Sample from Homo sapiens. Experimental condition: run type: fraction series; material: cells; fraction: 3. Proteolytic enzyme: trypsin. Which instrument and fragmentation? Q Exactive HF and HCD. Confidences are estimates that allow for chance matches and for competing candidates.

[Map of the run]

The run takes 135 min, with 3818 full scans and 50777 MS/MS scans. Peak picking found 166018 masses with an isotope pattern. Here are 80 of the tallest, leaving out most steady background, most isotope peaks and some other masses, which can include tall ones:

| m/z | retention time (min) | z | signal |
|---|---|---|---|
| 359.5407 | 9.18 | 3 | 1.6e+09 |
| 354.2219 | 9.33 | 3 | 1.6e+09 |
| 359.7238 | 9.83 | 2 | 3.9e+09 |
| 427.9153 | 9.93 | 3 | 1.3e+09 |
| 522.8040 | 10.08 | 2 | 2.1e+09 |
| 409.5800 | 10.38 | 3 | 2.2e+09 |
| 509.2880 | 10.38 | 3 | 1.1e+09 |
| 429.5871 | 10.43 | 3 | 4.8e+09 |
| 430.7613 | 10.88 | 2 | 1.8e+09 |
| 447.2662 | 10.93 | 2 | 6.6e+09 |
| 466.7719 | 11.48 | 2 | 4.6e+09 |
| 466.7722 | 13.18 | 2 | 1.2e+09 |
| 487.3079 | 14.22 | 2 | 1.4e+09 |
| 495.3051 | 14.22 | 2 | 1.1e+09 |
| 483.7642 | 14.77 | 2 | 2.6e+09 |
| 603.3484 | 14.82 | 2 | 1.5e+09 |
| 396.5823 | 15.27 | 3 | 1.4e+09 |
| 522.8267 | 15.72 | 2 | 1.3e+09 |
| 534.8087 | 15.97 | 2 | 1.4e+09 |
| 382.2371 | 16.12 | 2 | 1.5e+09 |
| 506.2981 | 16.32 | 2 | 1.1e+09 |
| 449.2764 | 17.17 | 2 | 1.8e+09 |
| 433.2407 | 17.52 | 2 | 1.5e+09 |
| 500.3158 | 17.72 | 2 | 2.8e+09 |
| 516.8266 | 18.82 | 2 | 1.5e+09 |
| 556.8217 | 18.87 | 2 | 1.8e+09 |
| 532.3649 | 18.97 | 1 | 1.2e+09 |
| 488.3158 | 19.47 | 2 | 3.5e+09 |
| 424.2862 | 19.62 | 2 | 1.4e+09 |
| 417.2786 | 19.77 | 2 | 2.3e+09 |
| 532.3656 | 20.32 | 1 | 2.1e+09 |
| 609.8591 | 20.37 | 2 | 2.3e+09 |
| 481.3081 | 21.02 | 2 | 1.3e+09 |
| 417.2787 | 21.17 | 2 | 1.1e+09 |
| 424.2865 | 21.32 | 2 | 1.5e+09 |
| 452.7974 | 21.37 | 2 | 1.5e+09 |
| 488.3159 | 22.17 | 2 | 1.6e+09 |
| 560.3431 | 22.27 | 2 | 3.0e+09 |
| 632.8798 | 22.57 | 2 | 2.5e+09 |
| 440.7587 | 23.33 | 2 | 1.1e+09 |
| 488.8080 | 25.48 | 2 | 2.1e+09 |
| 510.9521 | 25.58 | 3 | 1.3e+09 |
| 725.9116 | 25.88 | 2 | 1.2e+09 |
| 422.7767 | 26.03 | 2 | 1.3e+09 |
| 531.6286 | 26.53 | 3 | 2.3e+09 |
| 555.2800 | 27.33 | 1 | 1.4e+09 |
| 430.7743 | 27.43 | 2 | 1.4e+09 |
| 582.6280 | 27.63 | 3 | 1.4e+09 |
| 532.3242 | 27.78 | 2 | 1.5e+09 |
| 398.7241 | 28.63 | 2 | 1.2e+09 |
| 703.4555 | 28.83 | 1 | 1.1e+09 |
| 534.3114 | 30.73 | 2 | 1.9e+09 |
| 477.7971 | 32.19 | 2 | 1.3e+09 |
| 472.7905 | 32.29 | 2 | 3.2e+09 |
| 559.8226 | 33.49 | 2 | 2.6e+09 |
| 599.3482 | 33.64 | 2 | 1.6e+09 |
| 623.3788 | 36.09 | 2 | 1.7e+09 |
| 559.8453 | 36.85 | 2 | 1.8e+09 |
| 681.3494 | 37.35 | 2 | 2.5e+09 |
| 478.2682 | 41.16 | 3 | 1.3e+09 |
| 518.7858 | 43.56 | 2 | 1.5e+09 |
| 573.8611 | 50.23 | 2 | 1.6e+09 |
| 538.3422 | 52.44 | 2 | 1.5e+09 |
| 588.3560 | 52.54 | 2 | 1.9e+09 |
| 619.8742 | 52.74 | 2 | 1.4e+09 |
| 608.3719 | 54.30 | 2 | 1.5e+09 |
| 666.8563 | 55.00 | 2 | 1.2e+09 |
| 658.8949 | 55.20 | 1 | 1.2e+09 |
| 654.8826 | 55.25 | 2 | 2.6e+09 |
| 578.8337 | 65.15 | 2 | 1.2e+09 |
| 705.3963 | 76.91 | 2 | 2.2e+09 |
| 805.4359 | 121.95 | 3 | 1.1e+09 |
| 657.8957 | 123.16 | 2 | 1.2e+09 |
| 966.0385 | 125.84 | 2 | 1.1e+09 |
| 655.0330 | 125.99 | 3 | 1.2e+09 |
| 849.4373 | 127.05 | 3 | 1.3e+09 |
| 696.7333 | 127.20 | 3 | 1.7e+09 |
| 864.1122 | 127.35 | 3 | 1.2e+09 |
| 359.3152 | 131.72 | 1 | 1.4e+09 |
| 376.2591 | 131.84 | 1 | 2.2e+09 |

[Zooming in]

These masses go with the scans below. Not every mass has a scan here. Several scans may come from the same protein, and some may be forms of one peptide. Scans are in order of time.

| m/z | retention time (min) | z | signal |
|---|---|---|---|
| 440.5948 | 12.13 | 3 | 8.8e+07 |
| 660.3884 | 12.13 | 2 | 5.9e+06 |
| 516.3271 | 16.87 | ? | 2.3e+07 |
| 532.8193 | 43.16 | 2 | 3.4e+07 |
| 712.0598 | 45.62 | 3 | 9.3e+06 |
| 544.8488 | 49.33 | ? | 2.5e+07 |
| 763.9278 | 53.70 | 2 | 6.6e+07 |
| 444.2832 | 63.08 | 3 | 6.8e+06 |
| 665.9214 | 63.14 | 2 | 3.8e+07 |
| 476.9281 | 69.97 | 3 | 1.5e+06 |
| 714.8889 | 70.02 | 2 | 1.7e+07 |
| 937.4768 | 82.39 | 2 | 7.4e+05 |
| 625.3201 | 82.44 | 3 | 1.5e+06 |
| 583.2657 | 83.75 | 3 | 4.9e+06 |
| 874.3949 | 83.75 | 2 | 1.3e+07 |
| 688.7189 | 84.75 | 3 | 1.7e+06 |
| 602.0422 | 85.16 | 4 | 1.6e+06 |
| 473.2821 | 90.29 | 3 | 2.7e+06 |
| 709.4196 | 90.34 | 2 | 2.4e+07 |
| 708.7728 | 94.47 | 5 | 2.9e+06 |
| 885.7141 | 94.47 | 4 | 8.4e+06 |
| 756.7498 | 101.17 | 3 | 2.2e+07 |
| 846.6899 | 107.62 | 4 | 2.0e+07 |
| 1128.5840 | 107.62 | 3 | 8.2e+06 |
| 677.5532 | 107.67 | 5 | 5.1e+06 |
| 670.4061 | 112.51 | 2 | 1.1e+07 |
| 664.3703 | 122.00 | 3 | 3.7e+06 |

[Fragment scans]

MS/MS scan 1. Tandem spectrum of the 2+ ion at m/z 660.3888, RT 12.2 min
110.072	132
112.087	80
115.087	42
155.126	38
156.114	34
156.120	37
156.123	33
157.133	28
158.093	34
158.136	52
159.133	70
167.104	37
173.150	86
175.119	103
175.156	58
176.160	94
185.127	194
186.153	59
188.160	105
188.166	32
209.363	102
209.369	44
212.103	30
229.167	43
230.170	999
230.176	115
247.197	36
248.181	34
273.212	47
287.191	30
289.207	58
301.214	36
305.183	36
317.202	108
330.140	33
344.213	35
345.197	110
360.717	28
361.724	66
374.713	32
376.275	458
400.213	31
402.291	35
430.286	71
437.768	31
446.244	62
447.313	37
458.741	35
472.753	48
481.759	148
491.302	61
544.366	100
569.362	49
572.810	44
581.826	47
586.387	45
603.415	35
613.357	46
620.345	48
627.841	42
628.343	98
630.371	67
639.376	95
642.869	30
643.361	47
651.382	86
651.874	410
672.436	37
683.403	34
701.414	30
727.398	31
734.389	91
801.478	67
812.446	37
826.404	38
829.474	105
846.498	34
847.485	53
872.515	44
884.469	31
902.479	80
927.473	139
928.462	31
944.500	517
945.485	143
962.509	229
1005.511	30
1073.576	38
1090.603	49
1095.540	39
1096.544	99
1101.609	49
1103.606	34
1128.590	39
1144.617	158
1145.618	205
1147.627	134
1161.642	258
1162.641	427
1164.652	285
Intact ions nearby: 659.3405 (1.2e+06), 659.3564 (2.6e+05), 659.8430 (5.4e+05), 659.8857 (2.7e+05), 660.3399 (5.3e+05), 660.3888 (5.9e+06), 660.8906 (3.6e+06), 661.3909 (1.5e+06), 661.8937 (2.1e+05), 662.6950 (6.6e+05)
Top hit: (+229.16)-SIRNEDK(+229.16), probable
Peak annotations: 112.087 -> Imm-R-NH3, 230.170 -> tag ion, 289.207 -> a1, 317.202 -> b1, 376.275 -> y1, 402.291 -> a2, 430.286 -> b2, 472.753 -> b6++, 491.302 -> y2, 569.362 -> b3-NH3, 586.387 -> b3, 620.345 -> y3, 651.382 -> p-H2O++, 651.874 -> p-NH3++, 683.403 -> b4-NH3, 734.389 -> y4, 801.478 -> a5, 812.446 -> b5-NH3, 829.474 -> b5, 927.473 -> b6-NH3, 944.500 -> b6

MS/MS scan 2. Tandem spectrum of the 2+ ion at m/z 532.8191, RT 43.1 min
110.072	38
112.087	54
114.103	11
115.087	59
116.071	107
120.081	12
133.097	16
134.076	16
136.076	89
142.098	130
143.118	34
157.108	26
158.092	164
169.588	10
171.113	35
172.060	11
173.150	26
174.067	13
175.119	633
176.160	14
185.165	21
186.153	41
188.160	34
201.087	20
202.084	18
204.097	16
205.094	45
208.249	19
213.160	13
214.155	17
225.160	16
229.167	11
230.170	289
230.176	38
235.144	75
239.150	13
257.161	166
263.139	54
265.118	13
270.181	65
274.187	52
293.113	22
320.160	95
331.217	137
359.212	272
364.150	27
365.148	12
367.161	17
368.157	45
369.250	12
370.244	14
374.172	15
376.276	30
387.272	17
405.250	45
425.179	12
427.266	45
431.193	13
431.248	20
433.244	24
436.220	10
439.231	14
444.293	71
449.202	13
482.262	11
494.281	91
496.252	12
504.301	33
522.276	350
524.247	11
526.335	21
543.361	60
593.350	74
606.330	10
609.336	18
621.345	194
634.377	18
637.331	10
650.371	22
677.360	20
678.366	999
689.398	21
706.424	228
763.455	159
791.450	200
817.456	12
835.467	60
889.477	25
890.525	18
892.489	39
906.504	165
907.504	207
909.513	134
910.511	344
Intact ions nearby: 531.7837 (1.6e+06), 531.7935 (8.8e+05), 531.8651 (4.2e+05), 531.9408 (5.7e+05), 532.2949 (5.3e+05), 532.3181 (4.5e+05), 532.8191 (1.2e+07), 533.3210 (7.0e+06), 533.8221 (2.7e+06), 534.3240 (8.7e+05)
Top hit: (+229.16)-EYVGIVR, secure
Peak annotations: 112.087 -> Imm-R-NH3, 136.076 -> Imm-Y, 143.118 -> internal GI-CO, 157.108 -> y1-H2O, 158.092 -> y1-NH3, 171.113 -> internal GI, 175.119 -> y1, 185.165 -> internal IV-CO, 213.160 -> internal IV, 230.170 -> tag ion, 235.144 -> internal YV-CO, 257.161 -> y2-NH3, 263.139 -> internal YV, 270.181 -> internal VGI, 274.187 -> y2, 320.160 -> internal YVG, 331.217 -> a1, 359.212 -> b1, 369.250 -> internal VGIV, 370.244 -> y3-NH3, 387.272 -> y3, 427.266 -> y4-NH3, 433.244 -> internal YVGI, 444.293 -> y4, 494.281 -> a2, 522.276 -> b2, 526.335 -> y5-NH3, 543.361 -> y5, 593.350 -> a3, 621.345 -> b3, 650.371 -> a4, 678.366 -> b4, 689.398 -> y6-NH3, 706.424 -> y6, 763.455 -> a5, 791.450 -> b5, 890.525 -> b6

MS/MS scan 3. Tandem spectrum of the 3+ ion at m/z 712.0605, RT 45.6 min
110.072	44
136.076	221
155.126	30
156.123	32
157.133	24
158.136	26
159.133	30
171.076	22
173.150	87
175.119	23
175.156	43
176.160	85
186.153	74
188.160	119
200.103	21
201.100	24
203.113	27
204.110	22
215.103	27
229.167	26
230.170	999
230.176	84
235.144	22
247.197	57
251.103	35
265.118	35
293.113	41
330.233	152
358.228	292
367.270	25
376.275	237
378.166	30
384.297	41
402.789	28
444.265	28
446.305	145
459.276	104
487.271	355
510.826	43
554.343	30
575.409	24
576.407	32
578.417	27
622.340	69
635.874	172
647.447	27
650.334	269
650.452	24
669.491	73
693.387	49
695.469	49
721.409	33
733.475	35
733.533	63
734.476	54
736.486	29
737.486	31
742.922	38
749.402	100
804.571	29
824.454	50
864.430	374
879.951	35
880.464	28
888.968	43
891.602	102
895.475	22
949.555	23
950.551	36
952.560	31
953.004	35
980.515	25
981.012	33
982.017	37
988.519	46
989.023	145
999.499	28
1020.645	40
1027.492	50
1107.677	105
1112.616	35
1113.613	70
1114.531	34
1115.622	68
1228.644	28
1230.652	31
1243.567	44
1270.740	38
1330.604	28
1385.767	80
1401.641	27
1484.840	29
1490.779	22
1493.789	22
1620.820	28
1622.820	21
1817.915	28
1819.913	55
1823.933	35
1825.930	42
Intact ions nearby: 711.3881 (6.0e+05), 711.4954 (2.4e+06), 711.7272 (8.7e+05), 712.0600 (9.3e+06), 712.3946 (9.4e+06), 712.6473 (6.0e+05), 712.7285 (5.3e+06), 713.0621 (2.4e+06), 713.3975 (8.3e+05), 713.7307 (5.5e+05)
Top hit: (+229.16)-QEYVDYSESAK(+229.16)K(+229.16), secure
Peak annotations: 136.076 -> Imm-Y, 215.103 -> internal VD, 230.170 -> tag ion, 251.103 -> internal YS, 265.118 -> internal EY-CO, 293.113 -> internal EY, 330.233 -> a1, 358.228 -> b1, 367.270 -> y2++, 376.275 -> y1, 378.166 -> internal YVD, 402.789 -> y3++, 446.305 -> y4++, 459.276 -> a2, 487.271 -> b2, 510.826 -> y5++, 554.343 -> y6++, 622.340 -> a3, 635.874 -> y7++, 650.334 -> b3, 693.387 -> y8++, 721.409 -> a4, 733.533 -> y2, 742.922 -> y9++, 749.402 -> b4, 804.571 -> y3, 824.454 -> y10++, 864.430 -> b5, 879.951 -> b11++, 880.464 -> y11-NH3++, 888.968 -> y11++, 891.602 -> y4, 999.499 -> a6, 1020.645 -> y5, 1027.492 -> b6, 1107.677 -> y6, 1114.531 -> b7, 1243.567 -> b8, 1270.740 -> y7, 1330.604 -> b9, 1385.767 -> y8, 1401.641 -> b10, 1484.840 -> y9

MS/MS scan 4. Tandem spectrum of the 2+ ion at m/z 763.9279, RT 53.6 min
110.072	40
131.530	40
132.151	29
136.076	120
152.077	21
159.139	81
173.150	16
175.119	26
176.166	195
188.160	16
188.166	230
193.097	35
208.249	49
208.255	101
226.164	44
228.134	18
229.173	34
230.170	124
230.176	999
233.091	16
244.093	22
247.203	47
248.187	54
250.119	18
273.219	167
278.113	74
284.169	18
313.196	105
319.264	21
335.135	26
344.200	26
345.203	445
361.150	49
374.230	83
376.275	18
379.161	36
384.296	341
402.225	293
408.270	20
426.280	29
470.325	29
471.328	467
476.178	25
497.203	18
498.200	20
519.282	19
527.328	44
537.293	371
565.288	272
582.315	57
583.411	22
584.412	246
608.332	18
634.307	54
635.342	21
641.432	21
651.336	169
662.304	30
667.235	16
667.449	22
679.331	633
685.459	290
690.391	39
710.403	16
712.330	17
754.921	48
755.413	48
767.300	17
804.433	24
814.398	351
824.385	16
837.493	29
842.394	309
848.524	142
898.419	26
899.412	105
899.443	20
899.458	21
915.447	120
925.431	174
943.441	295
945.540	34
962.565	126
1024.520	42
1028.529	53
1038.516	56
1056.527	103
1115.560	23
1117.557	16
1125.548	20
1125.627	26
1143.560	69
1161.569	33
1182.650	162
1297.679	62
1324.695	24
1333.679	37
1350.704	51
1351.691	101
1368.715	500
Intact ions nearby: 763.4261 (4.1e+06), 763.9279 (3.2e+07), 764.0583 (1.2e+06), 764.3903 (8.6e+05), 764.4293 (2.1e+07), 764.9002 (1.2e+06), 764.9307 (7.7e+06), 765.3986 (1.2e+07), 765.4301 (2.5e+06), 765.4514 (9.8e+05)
Top hit: not identified

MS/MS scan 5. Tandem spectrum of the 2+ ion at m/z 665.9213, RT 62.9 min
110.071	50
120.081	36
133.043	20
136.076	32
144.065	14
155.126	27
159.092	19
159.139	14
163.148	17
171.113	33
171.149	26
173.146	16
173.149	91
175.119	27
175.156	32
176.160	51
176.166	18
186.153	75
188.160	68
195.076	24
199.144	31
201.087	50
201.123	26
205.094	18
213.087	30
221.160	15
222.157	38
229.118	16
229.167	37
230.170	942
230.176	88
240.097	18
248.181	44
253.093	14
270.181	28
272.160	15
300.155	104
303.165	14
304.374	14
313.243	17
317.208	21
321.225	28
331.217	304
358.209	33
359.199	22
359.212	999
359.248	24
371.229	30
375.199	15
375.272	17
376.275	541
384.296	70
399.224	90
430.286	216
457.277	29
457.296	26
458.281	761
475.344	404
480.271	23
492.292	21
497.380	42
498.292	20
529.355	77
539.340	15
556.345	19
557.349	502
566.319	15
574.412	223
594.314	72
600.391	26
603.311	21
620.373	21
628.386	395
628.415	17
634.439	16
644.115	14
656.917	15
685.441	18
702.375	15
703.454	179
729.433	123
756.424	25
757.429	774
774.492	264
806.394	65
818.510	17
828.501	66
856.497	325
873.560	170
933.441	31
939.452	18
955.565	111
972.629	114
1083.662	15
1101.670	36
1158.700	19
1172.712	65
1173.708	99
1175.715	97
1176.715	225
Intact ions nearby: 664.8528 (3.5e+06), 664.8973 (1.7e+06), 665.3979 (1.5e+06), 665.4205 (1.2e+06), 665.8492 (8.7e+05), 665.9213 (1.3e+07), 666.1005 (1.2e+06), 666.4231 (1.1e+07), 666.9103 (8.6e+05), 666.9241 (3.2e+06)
Top hit: (+229.16)-EVVAEVVK(+229.16), secure
Peak annotations: 171.113 -> internal VA, 171.149 -> internal VV-CO, 199.144 -> internal VV, 201.087 -> internal AE, 201.123 -> internal EV-CO, 229.118 -> internal EV, 230.170 -> tag ion, 270.181 -> internal VVA, 300.155 -> internal VAE, 331.217 -> a1, 359.212 -> b1, 359.248 -> y1-NH3, 376.275 -> y1, 399.224 -> internal VVAE, 430.286 -> a2, 458.281 -> b2, 475.344 -> y2, 529.355 -> a3, 539.340 -> b3-H2O, 557.349 -> b3, 574.412 -> y3, 600.391 -> a4, 628.386 -> b4, 656.917 -> p-H2O++, 685.441 -> y4-H2O, 703.454 -> y4, 729.433 -> a5, 757.429 -> b5, 774.492 -> y5, 828.501 -> a6, 856.497 -> b6, 873.560 -> y6, 955.565 -> b7, 972.629 -> y7

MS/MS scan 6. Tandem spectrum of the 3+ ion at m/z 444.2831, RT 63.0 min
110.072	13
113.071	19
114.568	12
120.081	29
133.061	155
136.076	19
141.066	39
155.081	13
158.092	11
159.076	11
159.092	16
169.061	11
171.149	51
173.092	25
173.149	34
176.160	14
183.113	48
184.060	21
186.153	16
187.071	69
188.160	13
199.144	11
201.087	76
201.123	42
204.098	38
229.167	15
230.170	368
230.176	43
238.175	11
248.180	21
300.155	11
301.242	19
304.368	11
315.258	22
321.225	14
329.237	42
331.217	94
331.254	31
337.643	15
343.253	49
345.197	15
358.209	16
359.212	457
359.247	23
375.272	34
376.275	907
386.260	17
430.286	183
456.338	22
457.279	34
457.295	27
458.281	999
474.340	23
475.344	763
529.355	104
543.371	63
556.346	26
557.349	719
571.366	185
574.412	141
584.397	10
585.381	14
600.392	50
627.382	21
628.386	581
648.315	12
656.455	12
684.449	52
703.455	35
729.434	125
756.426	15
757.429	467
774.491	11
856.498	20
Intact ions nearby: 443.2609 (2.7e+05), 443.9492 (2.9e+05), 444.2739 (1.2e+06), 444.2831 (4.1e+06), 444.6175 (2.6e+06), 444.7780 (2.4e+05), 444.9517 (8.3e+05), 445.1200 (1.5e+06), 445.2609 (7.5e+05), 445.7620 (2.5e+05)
The same neutral mass as scan 5, at another charge and at about the same time. The peaks in common include that scan's b4, b5, b6, y1, y2, y3, y4 and y5.
Top hit: (+229.16)-EVVAEVVK(+229.16), secure
Peak annotations: 171.149 -> internal VV-CO, 173.092 -> internal AE-CO, 199.144 -> internal VV, 201.087 -> internal AE, 230.170 -> tag ion, 238.175 -> y2++, 300.155 -> internal VAE, 331.217 -> a1, 359.212 -> b1, 359.247 -> y1-NH3, 376.275 -> y1, 430.286 -> a2, 458.281 -> b2, 475.344 -> y2, 529.355 -> a3, 557.349 -> b3, 574.412 -> y3, 600.392 -> a4, 628.386 -> b4, 703.455 -> y4, 729.434 -> a5, 757.429 -> b5, 774.491 -> y5, 856.498 -> b6

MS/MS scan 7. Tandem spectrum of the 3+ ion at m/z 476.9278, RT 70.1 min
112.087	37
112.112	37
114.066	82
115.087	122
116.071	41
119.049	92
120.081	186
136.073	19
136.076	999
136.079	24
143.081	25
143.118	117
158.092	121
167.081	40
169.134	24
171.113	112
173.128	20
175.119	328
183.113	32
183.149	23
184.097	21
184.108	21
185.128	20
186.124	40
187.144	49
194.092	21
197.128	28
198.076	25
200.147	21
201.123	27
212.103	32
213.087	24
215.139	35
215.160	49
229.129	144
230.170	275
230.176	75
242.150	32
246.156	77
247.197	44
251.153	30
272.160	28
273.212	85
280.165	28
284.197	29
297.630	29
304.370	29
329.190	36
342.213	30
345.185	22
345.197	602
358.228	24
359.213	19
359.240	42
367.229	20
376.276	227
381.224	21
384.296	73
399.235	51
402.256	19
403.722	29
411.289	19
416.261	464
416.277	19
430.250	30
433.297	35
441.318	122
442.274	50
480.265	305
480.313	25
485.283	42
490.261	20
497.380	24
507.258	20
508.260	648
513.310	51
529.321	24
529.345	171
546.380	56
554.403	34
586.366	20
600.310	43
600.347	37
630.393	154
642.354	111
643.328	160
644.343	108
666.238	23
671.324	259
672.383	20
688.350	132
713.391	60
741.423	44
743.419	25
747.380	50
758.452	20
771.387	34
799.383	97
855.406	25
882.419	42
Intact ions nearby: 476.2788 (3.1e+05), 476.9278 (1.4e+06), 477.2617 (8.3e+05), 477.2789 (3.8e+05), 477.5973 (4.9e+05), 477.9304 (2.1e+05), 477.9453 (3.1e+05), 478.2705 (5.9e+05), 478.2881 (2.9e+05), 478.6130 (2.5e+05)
Top hit: (+229.16)-DYYQTLGLAR, secure
Peak annotations: 112.087 -> Imm-R-NH3, 136.076 -> Imm-Y, 143.118 -> internal LG-CO, 158.092 -> y1-NH3, 171.113 -> internal LG, 175.119 -> y1, 185.128 -> internal LA, 187.144 -> internal TL-CO, 197.128 -> internal TL-H2O, 215.139 -> internal TL, 229.129 -> y2-NH3, 230.170 -> tag ion, 242.150 -> internal GLA, 246.156 -> y2, 272.160 -> internal TLG, 284.197 -> internal LGL, 342.213 -> y3-NH3, 345.197 -> b1, 359.240 -> y3, 399.235 -> y4-NH3, 416.261 -> y4, 480.265 -> a2, 508.260 -> b2, 529.345 -> y5, 630.393 -> y6, 643.328 -> a3, 671.324 -> b3, 741.423 -> y7-NH3, 758.452 -> y7, 771.387 -> a4, 799.383 -> b4, 882.419 -> b5-H2O

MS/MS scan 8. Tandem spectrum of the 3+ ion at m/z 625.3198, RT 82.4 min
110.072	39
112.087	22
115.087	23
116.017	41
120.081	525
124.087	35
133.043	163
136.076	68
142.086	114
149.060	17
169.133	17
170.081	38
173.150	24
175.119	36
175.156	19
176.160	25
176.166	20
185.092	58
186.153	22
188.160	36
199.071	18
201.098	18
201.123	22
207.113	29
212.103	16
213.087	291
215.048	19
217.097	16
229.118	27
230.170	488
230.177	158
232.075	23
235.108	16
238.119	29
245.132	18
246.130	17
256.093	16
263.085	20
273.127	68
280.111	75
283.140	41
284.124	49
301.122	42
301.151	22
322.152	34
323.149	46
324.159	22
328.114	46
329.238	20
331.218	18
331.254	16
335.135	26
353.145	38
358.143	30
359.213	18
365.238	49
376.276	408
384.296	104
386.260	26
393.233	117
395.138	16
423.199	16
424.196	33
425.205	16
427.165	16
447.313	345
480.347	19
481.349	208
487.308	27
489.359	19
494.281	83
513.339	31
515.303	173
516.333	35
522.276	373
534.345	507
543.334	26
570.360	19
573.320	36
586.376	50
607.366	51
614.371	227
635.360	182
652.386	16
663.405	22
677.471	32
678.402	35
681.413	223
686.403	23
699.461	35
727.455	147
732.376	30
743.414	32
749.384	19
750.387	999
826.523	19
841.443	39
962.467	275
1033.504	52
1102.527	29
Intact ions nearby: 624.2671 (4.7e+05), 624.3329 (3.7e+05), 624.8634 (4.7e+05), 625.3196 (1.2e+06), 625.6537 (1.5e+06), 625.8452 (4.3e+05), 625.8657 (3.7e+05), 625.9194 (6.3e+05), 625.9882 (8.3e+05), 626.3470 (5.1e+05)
Top hit: (+229.16)-YQ(+0.98)IDPDAC(+57.02)FSAK(+229.16), secure
Peak annotations: 120.081 -> Imm-F, 133.043 -> Imm-C(cam), 136.076 -> Imm-Y, 185.092 -> internal DP-CO, 201.123 -> internal ID-CO, 207.113 -> internal FS-CO, 213.087 -> internal DP, 217.097 -> internal FS-H2O, 229.118 -> internal ID, 230.170 -> tag ion, 232.075 -> internal AC(+57.02), 235.108 -> internal FS, 284.124 -> internal PDA, 328.114 -> internal DPD, 365.238 -> a1, 376.276 -> y1, 393.233 -> b1, 395.138 -> internal C(+57.02)FS, 447.313 -> y2, 494.281 -> a2, 516.333 -> y3-H2O, 522.276 -> b2, 534.345 -> y3, 607.366 -> a3, 635.360 -> b3, 663.405 -> y4-H2O, 681.413 -> y4, 732.376 -> b4-H2O, 750.387 -> b4, 841.443 -> y5, 962.467 -> b6, 1033.504 -> b7

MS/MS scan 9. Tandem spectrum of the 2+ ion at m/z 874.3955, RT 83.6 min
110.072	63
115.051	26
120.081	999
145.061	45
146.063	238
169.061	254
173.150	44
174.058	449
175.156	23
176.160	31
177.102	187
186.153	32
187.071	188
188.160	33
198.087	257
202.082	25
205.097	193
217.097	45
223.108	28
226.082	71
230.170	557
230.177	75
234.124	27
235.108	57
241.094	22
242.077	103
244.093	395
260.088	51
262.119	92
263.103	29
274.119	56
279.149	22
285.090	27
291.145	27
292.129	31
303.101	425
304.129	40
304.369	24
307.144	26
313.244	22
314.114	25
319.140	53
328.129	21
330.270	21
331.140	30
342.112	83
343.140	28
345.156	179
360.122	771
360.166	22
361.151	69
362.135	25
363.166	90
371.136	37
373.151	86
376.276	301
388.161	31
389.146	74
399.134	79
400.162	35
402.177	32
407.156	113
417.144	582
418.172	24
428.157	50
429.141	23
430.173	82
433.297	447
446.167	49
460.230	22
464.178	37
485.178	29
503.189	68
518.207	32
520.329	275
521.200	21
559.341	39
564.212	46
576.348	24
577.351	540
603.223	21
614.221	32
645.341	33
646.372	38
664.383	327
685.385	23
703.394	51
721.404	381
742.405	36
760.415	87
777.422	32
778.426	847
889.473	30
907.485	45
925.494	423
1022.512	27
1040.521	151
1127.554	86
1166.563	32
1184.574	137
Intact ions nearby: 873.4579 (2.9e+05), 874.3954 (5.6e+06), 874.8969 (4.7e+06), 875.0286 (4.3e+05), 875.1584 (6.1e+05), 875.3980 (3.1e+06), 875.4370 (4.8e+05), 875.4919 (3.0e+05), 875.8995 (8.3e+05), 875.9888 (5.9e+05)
Top hit: (+42.01)-MEGGFGSDFGGSGSGK(+229.16), secure
Peak annotations: 115.051 -> internal GG, 120.081 -> Imm-F, 145.061 -> internal GS, 146.063 -> a1, 169.061 -> internal EG-H2O, 174.058 -> b1, 177.102 -> internal GF-CO, 187.071 -> internal EG, 202.082 -> internal GGS, 205.097 -> internal GF, 226.082 -> internal EGG-H2O, 230.170 -> tag ion, 235.108 -> internal DF-CO, 242.077 -> internal GSD-H2O, 244.093 -> internal EGG, 260.088 -> internal GSD, 262.119 -> internal GGF, 263.103 -> internal DF, 274.119 -> internal FGS-H2O, 285.090 -> b2-H2O, 292.129 -> internal FGS, 303.101 -> b2, 319.140 -> internal GGFG, 342.112 -> b3-H2O, 360.122 -> b3, 376.276 -> y1, 399.134 -> b4-H2O, 407.156 -> internal FGSD, 417.144 -> b4, 433.297 -> y2, 520.329 -> y3, 559.341 -> y4-H2O, 564.212 -> b5, 577.351 -> y4, 603.223 -> b6-H2O, 646.372 -> y5-H2O, 664.383 -> y5, 703.394 -> y6-H2O, 721.404 -> y6, 760.415 -> y7-H2O, 778.426 -> y7, 907.485 -> y8-H2O, 925.494 -> y8, 1022.512 -> y9-H2O, 1040.521 -> y9, 1127.554 -> y10, 1166.563 -> y11-H2O, 1184.574 -> y11

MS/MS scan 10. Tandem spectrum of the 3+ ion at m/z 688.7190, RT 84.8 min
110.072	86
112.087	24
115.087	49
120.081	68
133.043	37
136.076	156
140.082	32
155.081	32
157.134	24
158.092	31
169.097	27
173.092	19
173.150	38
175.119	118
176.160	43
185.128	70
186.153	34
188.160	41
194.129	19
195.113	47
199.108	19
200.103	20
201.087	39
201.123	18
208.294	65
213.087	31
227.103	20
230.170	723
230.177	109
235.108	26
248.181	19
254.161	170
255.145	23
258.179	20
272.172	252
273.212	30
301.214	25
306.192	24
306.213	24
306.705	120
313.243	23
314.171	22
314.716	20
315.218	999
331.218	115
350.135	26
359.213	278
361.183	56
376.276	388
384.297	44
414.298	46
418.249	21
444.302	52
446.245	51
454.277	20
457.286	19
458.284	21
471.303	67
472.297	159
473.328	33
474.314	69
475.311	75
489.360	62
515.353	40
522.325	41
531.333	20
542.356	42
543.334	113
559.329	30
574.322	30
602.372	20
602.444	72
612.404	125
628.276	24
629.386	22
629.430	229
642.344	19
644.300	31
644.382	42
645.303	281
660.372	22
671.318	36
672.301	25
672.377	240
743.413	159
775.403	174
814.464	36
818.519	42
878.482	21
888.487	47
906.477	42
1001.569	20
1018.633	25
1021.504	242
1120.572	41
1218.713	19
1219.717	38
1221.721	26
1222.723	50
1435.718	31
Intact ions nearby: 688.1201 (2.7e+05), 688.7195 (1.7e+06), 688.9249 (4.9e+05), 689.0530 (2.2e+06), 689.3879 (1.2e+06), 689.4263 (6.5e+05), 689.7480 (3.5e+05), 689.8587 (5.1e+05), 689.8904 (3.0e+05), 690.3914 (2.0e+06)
Top hit: (+229.16)-EIAEAYDVLSDPRK(+229.16), secure
Peak annotations: 112.087 -> Imm-R-NH3, 136.076 -> Imm-Y, 157.134 -> internal IA-CO, 173.092 -> internal AE-CO, 185.128 -> internal IA, 201.087 -> internal AE, 201.123 -> internal LS, 213.087 -> internal DP, 230.170 -> tag ion, 235.108 -> internal AY, 254.161 -> internal PR, 258.179 -> y2-NH3++, 306.705 -> y3-NH3++, 314.171 -> internal IAE, 315.218 -> y3++, 331.218 -> a1, 350.135 -> internal AYD, 359.213 -> b1, 376.276 -> y1, 444.302 -> a2, 472.297 -> b2, 515.353 -> y2-NH3, 522.325 -> y7++, 543.334 -> b3, 612.404 -> y3-NH3, 629.430 -> y3, 644.382 -> a4, 672.377 -> b4, 743.413 -> b5, 814.464 -> y5-NH3, 878.482 -> a6, 906.477 -> b6, 1021.504 -> b7, 1120.572 -> b8, 1435.718 -> b11

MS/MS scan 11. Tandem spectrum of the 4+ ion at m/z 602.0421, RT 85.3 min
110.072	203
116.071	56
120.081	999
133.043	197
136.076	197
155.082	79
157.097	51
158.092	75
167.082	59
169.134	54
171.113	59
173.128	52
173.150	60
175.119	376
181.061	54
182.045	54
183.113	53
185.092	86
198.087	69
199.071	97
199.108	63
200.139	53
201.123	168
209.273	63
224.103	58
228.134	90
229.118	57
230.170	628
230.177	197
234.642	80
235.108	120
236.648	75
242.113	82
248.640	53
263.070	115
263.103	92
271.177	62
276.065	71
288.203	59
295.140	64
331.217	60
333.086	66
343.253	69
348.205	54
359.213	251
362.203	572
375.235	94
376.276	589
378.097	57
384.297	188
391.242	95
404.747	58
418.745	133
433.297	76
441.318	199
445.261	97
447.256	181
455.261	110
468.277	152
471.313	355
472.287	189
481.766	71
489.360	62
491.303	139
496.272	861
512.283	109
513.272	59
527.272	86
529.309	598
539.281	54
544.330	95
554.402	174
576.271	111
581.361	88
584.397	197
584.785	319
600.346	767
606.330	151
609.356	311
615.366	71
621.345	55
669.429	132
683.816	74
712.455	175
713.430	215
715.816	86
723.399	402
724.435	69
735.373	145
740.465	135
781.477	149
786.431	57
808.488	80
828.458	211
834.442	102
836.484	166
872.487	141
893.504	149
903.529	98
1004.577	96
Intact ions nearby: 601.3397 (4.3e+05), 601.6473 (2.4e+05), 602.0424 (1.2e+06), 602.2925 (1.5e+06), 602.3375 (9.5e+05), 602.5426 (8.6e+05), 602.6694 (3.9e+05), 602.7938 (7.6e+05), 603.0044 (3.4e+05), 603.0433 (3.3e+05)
Top hit: (+229.16)-EHINLGC(+57.02)DM(+15.99)DFDIAGPSIR, secure
Peak annotations: 110.072 -> Imm-H, 120.081 -> Imm-F, 133.043 -> Imm-C(cam), 155.082 -> internal GP, 157.097 -> internal PS-CO, 158.092 -> y1-NH3, 167.082 -> internal PS-H2O, 171.113 -> internal LG, 173.128 -> internal SI-CO, 175.119 -> y1, 183.113 -> internal SI-H2O, 185.092 -> internal PS, 201.123 -> internal SI, 224.103 -> internal GPS-H2O, 228.134 -> y4-NH3++, 229.118 -> internal DI, 230.170 -> tag ion, 235.108 -> internal DF-CO, 236.648 -> y4++, 242.113 -> internal GPS, 248.640 -> b2++, 263.070 -> internal DM(+15.99), 263.103 -> internal DF, 271.177 -> y2-NH3, 276.065 -> internal C(+57.02)D, 288.203 -> y2, 331.217 -> a1, 333.086 -> internal GC(+57.02)D, 359.213 -> b1, 362.203 -> b4++, 375.235 -> y3, 378.097 -> internal DM(+15.99)D, 418.745 -> b5++, 447.256 -> b6++, 455.261 -> y4-NH3, 468.277 -> a2, 472.287 -> y4, 496.272 -> b2, 512.283 -> y5-NH3, 527.272 -> b7++, 529.309 -> y5, 576.271 -> b8-NH3++, 581.361 -> a3, 584.785 -> b8++, 600.346 -> y6, 609.356 -> b3, 713.430 -> y7, 715.816 -> b10++, 723.399 -> b4, 808.488 -> a5, 828.458 -> y8, 836.484 -> b5, 893.504 -> b6
Probable co-eluting peptide: (+229.16)-LQIQC(+57.02)VVEDDK(+229.16) [z=3] - 376.276 -> y1, 471.313 -> b2, 491.303 -> y2, 584.397 -> b3, 606.330 -> y3, 712.455 -> b4, 735.373 -> y4, 834.442 -> y5, 872.487 -> b5

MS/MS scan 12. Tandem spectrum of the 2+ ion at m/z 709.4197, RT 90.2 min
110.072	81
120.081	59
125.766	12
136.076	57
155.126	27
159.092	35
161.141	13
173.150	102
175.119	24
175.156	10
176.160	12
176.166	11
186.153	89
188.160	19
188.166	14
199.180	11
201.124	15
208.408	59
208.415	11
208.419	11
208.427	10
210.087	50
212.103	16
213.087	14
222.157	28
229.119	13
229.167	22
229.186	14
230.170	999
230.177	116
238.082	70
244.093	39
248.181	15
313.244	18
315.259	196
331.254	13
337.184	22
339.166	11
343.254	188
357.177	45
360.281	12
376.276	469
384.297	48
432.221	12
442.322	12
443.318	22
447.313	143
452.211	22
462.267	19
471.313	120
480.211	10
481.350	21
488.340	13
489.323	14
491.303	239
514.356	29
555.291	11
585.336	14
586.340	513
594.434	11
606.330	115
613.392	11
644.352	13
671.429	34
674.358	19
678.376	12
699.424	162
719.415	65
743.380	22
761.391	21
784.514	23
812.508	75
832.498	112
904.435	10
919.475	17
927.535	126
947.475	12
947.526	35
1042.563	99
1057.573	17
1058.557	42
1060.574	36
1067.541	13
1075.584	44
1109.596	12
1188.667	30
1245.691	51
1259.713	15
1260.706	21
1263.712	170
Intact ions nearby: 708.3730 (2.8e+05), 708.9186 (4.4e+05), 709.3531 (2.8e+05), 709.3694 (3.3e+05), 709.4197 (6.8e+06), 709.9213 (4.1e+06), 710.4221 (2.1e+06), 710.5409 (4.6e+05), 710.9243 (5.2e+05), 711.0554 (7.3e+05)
Top hit: (+229.16)-IQDLIDDK(+229.16), secure
Peak annotations: 201.124 -> internal DL-CO, 229.119 -> internal DL, 230.170 -> tag ion, 244.093 -> internal QD, 315.259 -> a1, 343.254 -> b1, 357.177 -> internal QDL, 376.276 -> y1, 443.318 -> a2, 471.313 -> b2, 491.303 -> y2, 586.340 -> b3, 606.330 -> y3, 671.429 -> a4, 699.424 -> b4, 719.415 -> y4, 784.514 -> a5, 812.508 -> b5, 832.498 -> y5, 927.535 -> b6, 947.526 -> y6, 1042.563 -> b7, 1057.573 -> y7-H2O, 1058.557 -> y7-NH3, 1075.584 -> y7

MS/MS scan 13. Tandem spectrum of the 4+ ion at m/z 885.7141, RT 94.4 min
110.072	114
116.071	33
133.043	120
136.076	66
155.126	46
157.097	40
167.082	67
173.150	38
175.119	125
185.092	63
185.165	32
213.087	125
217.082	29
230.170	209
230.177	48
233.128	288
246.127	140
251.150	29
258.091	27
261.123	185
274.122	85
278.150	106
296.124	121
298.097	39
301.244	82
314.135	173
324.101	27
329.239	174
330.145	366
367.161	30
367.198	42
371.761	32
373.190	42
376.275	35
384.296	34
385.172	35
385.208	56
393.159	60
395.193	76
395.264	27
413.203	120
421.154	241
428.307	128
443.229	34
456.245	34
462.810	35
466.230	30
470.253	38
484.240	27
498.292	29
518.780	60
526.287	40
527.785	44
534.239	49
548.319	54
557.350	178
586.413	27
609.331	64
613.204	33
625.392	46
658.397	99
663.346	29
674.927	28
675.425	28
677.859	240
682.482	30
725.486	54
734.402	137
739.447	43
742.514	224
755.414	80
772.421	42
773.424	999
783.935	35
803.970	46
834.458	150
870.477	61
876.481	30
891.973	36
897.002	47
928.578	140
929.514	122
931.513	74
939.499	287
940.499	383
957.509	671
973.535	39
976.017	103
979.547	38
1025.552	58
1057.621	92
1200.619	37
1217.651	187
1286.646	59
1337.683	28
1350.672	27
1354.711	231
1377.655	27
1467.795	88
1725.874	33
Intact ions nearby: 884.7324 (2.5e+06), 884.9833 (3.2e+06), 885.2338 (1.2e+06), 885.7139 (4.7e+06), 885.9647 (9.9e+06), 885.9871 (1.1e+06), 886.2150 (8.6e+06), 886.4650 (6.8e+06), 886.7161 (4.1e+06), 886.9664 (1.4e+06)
Top hit: (+229.16)-VVETDPSPYC(+57.02)IVAPDTVIHC(+57.02)EGEPIK(+229.16)R, secure
Peak annotations: 110.072 -> Imm-H, 133.043 -> Imm-C(cam), 136.076 -> Imm-Y, 157.097 -> internal PS-CO, 167.082 -> internal PS-H2O, 175.119 -> y1, 185.092 -> internal PS, 213.087 -> internal DP, 217.082 -> internal TD, 230.170 -> tag ion, 233.128 -> internal PY-CO, 246.127 -> internal C(+57.02)I-CO, 251.150 -> internal IH, 261.123 -> internal PY, 274.122 -> internal C(+57.02)I, 296.124 -> internal TDP-H2O, 298.097 -> internal HC(+57.02), 301.244 -> a1, 314.135 -> internal TDP, 324.101 -> internal YC(+57.02), 329.239 -> b1, 371.761 -> y4++, 373.190 -> internal C(+57.02)IV, 385.172 -> internal APDT, 413.203 -> internal PDTV, 421.154 -> internal PYC(+57.02), 428.307 -> b2, 526.287 -> internal PDTVI, 534.239 -> internal PYC(+57.02)I, 557.350 -> b3, 609.331 -> y8++, 658.397 -> b4, 663.346 -> internal PDTVIH, 677.859 -> y9++, 725.486 -> y4-NH3, 734.402 -> y10++, 742.514 -> y4, 755.414 -> b5-H2O, 773.424 -> b5, 783.935 -> y11++, 834.458 -> y12++, 870.477 -> b6, 891.973 -> y13++, 928.578 -> y6, 929.514 -> a7, 939.499 -> b7-H2O, 940.499 -> y14++, 957.509 -> b7, 976.017 -> y15++, 1025.552 -> y16++, 1057.621 -> y7, 1200.619 -> y8-NH3, 1217.651 -> y8, 1337.683 -> y9-NH3, 1354.711 -> y9, 1377.655 -> b10, 1467.795 -> y10

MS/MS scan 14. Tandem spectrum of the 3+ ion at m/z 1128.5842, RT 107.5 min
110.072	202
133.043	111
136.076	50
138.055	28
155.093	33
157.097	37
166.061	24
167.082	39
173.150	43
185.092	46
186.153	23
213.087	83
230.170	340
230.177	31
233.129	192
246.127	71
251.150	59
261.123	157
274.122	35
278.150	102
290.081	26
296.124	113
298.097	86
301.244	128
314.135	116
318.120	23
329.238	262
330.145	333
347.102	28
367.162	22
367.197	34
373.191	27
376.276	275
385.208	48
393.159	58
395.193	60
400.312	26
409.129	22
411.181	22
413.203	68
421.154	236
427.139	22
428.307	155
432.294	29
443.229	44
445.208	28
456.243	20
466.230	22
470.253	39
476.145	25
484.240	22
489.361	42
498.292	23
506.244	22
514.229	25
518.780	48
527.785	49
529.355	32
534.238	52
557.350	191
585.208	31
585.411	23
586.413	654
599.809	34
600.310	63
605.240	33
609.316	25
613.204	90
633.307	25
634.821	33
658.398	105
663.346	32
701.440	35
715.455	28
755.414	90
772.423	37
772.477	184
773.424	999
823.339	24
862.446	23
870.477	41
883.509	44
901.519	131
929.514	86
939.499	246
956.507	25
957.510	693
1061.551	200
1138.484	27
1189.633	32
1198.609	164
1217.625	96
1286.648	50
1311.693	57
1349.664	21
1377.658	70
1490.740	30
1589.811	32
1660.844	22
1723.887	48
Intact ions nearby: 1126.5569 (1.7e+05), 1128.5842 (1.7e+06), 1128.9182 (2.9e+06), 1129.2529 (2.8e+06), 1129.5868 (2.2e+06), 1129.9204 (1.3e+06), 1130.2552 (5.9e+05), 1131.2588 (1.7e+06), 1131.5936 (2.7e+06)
Against scan 13, this peptide measures about 156.10 Da lighter. The peaks in common include scan 13's b1, b2, b3, b4, b5, b6, b7 and b10. Moved by the same mass: scan 13's y4 to 586.413 (y3 here), y6 to 772.477 (y5 here), y7 to 901.519 (y6 here), y8 to 1061.551 (y7 here), y9 to 1198.609 (y8 here).
Top hit: (+229.16)-VVETDPSPYC(+57.02)IVAPDTVIHC(+57.02)EGEPIK(+229.16), secure
Peak annotations: 110.072 -> Imm-H, 133.043 -> Imm-C(cam), 136.076 -> Imm-Y, 157.097 -> internal PS-CO, 167.082 -> internal PS-H2O, 185.092 -> internal PS, 213.087 -> internal DP, 230.170 -> tag ion, 233.129 -> internal PY-CO, 246.127 -> internal C(+57.02)I-CO, 251.150 -> internal IH, 261.123 -> internal PY, 274.122 -> internal C(+57.02)I, 290.081 -> internal C(+57.02)E, 296.124 -> internal TDP-H2O, 298.097 -> internal HC(+57.02), 301.244 -> a1, 314.135 -> internal TDP, 329.238 -> b1, 347.102 -> internal C(+57.02)EG, 373.191 -> internal C(+57.02)IV, 376.276 -> y1, 400.312 -> a2, 409.129 -> internal HC(+57.02)E-H2O, 411.181 -> internal IHC(+57.02), 413.203 -> internal PDTV, 421.154 -> internal PYC(+57.02), 427.139 -> internal HC(+57.02)E, 428.307 -> b2, 445.208 -> internal PSPY, 476.145 -> internal C(+57.02)EGE, 489.361 -> y2, 529.355 -> a3, 534.238 -> internal PYC(+57.02)I, 557.350 -> b3, 586.413 -> y3, 599.809 -> y8++, 605.240 -> internal PSPYC(+57.02), 633.307 -> internal PYC(+57.02)IV, 658.398 -> b4, 663.346 -> internal PDTVIH, 715.455 -> y4, 755.414 -> b5-H2O, 772.477 -> y5, 773.424 -> b5, 862.446 -> y13++, 870.477 -> b6, 883.509 -> y6-H2O, 901.519 -> y6, 929.514 -> a7, 939.499 -> b7-H2O, 957.510 -> b7, 1061.551 -> y7, 1189.633 -> a9, 1198.609 -> y8, 1217.625 -> b9, 1311.693 -> y9, 1349.664 -> a10, 1377.658 -> b10, 1490.740 -> b11, 1589.811 -> b12, 1660.844 -> b13, 1723.887 -> y13

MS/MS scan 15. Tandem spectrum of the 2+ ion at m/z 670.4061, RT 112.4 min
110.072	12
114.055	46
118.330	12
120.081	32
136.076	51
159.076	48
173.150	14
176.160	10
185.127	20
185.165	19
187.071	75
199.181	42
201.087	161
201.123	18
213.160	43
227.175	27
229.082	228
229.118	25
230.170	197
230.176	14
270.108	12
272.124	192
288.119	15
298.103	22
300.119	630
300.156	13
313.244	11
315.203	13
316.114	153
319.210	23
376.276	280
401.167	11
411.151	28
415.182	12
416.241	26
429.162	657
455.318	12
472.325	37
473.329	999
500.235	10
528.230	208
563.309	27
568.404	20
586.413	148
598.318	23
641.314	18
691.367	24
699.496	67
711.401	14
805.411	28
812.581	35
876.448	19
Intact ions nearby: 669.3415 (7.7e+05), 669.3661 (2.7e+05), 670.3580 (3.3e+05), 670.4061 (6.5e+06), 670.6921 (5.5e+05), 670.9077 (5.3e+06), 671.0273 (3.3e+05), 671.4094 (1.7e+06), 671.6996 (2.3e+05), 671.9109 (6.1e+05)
Top hit: (+42.01)-ADAEVIILPK(+229.16), secure
Peak annotations: 114.055 -> b1, 159.076 -> internal DA-CO, 185.165 -> internal VI-CO, 187.071 -> internal DA, 199.181 -> internal II-CO, 201.087 -> a2, 201.123 -> internal EV-CO, 213.160 -> internal VI, 227.175 -> internal II, 229.082 -> b2, 229.118 -> internal EV, 230.170 -> tag ion, 272.124 -> a3, 298.103 -> internal DAE-H2O, 300.119 -> b3, 300.156 -> internal AEV, 316.114 -> internal DAE, 376.276 -> y1, 401.167 -> a4, 411.151 -> b4-H2O, 415.182 -> internal DAEV, 429.162 -> b4, 455.318 -> y2-H2O, 473.329 -> y2, 500.235 -> a5, 528.230 -> b5, 568.404 -> y3-H2O, 586.413 -> y3, 641.314 -> b6, 699.496 -> y4, 812.581 -> y5

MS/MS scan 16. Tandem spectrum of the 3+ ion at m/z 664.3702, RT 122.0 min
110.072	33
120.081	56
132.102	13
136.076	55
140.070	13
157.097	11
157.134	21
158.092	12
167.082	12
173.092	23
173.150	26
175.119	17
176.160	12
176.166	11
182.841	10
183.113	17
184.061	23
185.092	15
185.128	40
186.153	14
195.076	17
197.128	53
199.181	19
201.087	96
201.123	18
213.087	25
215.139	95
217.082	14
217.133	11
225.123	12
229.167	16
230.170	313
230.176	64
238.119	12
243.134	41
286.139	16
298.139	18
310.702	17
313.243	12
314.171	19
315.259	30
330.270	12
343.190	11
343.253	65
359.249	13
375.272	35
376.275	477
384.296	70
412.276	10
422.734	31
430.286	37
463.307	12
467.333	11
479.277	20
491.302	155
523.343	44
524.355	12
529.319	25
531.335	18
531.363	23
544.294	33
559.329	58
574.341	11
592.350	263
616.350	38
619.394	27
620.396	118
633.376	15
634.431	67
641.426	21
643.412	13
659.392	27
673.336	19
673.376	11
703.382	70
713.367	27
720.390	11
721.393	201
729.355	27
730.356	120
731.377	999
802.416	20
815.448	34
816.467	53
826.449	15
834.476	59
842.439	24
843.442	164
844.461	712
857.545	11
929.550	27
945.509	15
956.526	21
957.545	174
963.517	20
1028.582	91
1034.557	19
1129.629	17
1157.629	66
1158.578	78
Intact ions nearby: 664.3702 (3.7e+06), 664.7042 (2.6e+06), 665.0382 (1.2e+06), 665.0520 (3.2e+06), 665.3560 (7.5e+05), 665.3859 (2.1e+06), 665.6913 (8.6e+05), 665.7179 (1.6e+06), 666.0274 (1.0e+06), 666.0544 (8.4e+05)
Top hit: (+229.16)-LSEGDLLAEIETDK(+229.16), secure
Peak annotations: 157.134 -> internal LA-CO, 173.092 -> internal AE-CO, 185.128 -> internal LA, 201.087 -> internal AE, 215.139 -> internal EI-CO, 217.082 -> internal SE, 225.123 -> internal EI-H2O, 230.170 -> tag ion, 243.134 -> internal EI, 286.139 -> internal GDL, 314.171 -> internal LAE, 315.259 -> a1, 343.253 -> b1, 359.249 -> y1-NH3, 376.275 -> y1, 412.276 -> b2-H2O, 430.286 -> b2, 491.302 -> y2, 531.335 -> a3, 559.329 -> b3, 574.341 -> y3-H2O, 592.350 -> y3, 616.350 -> b4, 703.382 -> y4-H2O, 713.367 -> b5-H2O, 721.393 -> y4, 731.377 -> b5, 816.467 -> y5-H2O, 826.449 -> b6-H2O, 834.476 -> y5, 844.461 -> b6, 929.550 -> a7, 945.509 -> y6-H2O, 957.545 -> b7, 963.517 -> y6, 1028.582 -> b8, 1034.557 -> y7, 1129.629 -> y8-H2O, 1157.629 -> b9

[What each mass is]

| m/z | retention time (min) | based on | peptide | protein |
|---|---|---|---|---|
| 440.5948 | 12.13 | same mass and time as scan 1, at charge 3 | (+229.16)-SIRNEDK(+229.16) | DNAJB1 |
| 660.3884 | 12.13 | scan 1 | (+229.16)-SIRNEDK(+229.16) | DNAJB1 |
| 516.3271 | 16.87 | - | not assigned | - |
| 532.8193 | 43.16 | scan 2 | (+229.16)-EYVGIVR | DKC1 |
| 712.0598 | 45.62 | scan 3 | (+229.16)-QEYVDYSESAK(+229.16)K(+229.16) | DKC1 |
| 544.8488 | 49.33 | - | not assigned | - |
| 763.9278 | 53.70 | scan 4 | not assigned | - |
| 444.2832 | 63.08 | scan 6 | (+229.16)-EVVAEVVK(+229.16) | DKC1 |
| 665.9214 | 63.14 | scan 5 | (+229.16)-EVVAEVVK(+229.16) | DKC1 |
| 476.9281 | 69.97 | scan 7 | (+229.16)-DYYQTLGLAR | DNAJB1 |
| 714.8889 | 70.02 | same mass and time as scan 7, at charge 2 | (+229.16)-DYYQTLGLAR | DNAJB1 |
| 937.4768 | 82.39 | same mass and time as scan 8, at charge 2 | (+229.16)-YQ(+0.98)IDPDAC(+57.02)FSAK(+229.16) | VDAC1 |
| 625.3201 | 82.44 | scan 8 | (+229.16)-YQ(+0.98)IDPDAC(+57.02)FSAK(+229.16) | VDAC1 |
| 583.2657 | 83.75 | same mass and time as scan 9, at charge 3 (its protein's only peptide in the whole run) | (+42.01)-MEGGFGSDFGGSGSGK(+229.16) | TIMM13 (rests on one peptide) |
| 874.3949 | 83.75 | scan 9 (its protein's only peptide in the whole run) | (+42.01)-MEGGFGSDFGGSGSGK(+229.16) | TIMM13 (rests on one peptide) |
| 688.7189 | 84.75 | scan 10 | (+229.16)-EIAEAYDVLSDPRK(+229.16) | DNAJB1 |
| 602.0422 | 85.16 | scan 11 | (+229.16)-EHINLGC(+57.02)DM(+15.99)DFDIAGPSIR | VDAC1 |
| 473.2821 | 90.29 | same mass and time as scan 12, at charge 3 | (+229.16)-IQDLIDDK(+229.16) | TRIP13 |
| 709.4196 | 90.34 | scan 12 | (+229.16)-IQDLIDDK(+229.16) | TRIP13 |
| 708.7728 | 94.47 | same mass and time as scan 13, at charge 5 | (+229.16)-VVETDPSPYC(+57.02)IVAPDTVIHC(+57.02)EGEPIK(+229.16)R | VCP |
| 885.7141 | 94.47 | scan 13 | (+229.16)-VVETDPSPYC(+57.02)IVAPDTVIHC(+57.02)EGEPIK(+229.16)R | VCP |
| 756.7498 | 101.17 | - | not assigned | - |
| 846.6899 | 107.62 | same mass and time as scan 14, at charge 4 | (+229.16)-VVETDPSPYC(+57.02)IVAPDTVIHC(+57.02)EGEPIK(+229.16) | VCP |
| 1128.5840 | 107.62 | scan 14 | (+229.16)-VVETDPSPYC(+57.02)IVAPDTVIHC(+57.02)EGEPIK(+229.16) | VCP |
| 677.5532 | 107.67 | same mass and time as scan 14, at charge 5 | (+229.16)-VVETDPSPYC(+57.02)IVAPDTVIHC(+57.02)EGEPIK(+229.16) | VCP |
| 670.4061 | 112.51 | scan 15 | (+42.01)-ADAEVIILPK(+229.16) | DKC1 |
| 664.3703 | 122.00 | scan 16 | (+229.16)-LSEGDLLAEIETDK(+229.16) | DLAT |

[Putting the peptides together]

- Scans 1, 7 and 10: 3 peptides of DnaJ homolog subfamily B member 1 (DNAJB1, P25685). These scans cover residues 4-13, 47-60 and 196-202 of its 340 residues.
- Scans 2, 3, 5, 6 and 15: 4 peptides of H/ACA ribonucleoprotein complex subunit DKC1 (DKC1, O60832). These scans cover residues 2-11, 152-158 and 414-433 of its 514 residues.
- Scans 8 and 11: 2 peptides of Non-selective voltage-gated ion channel VDAC1 (VDAC1, P21796). These scans cover residues 121-139 and 225-236 of its 283 residues.
- Scans 13 and 14: 2 peptides of Transitional endoplasmic reticulum ATPase (VCP, P55072). These scans cover residues 165-191 of its 806 residues.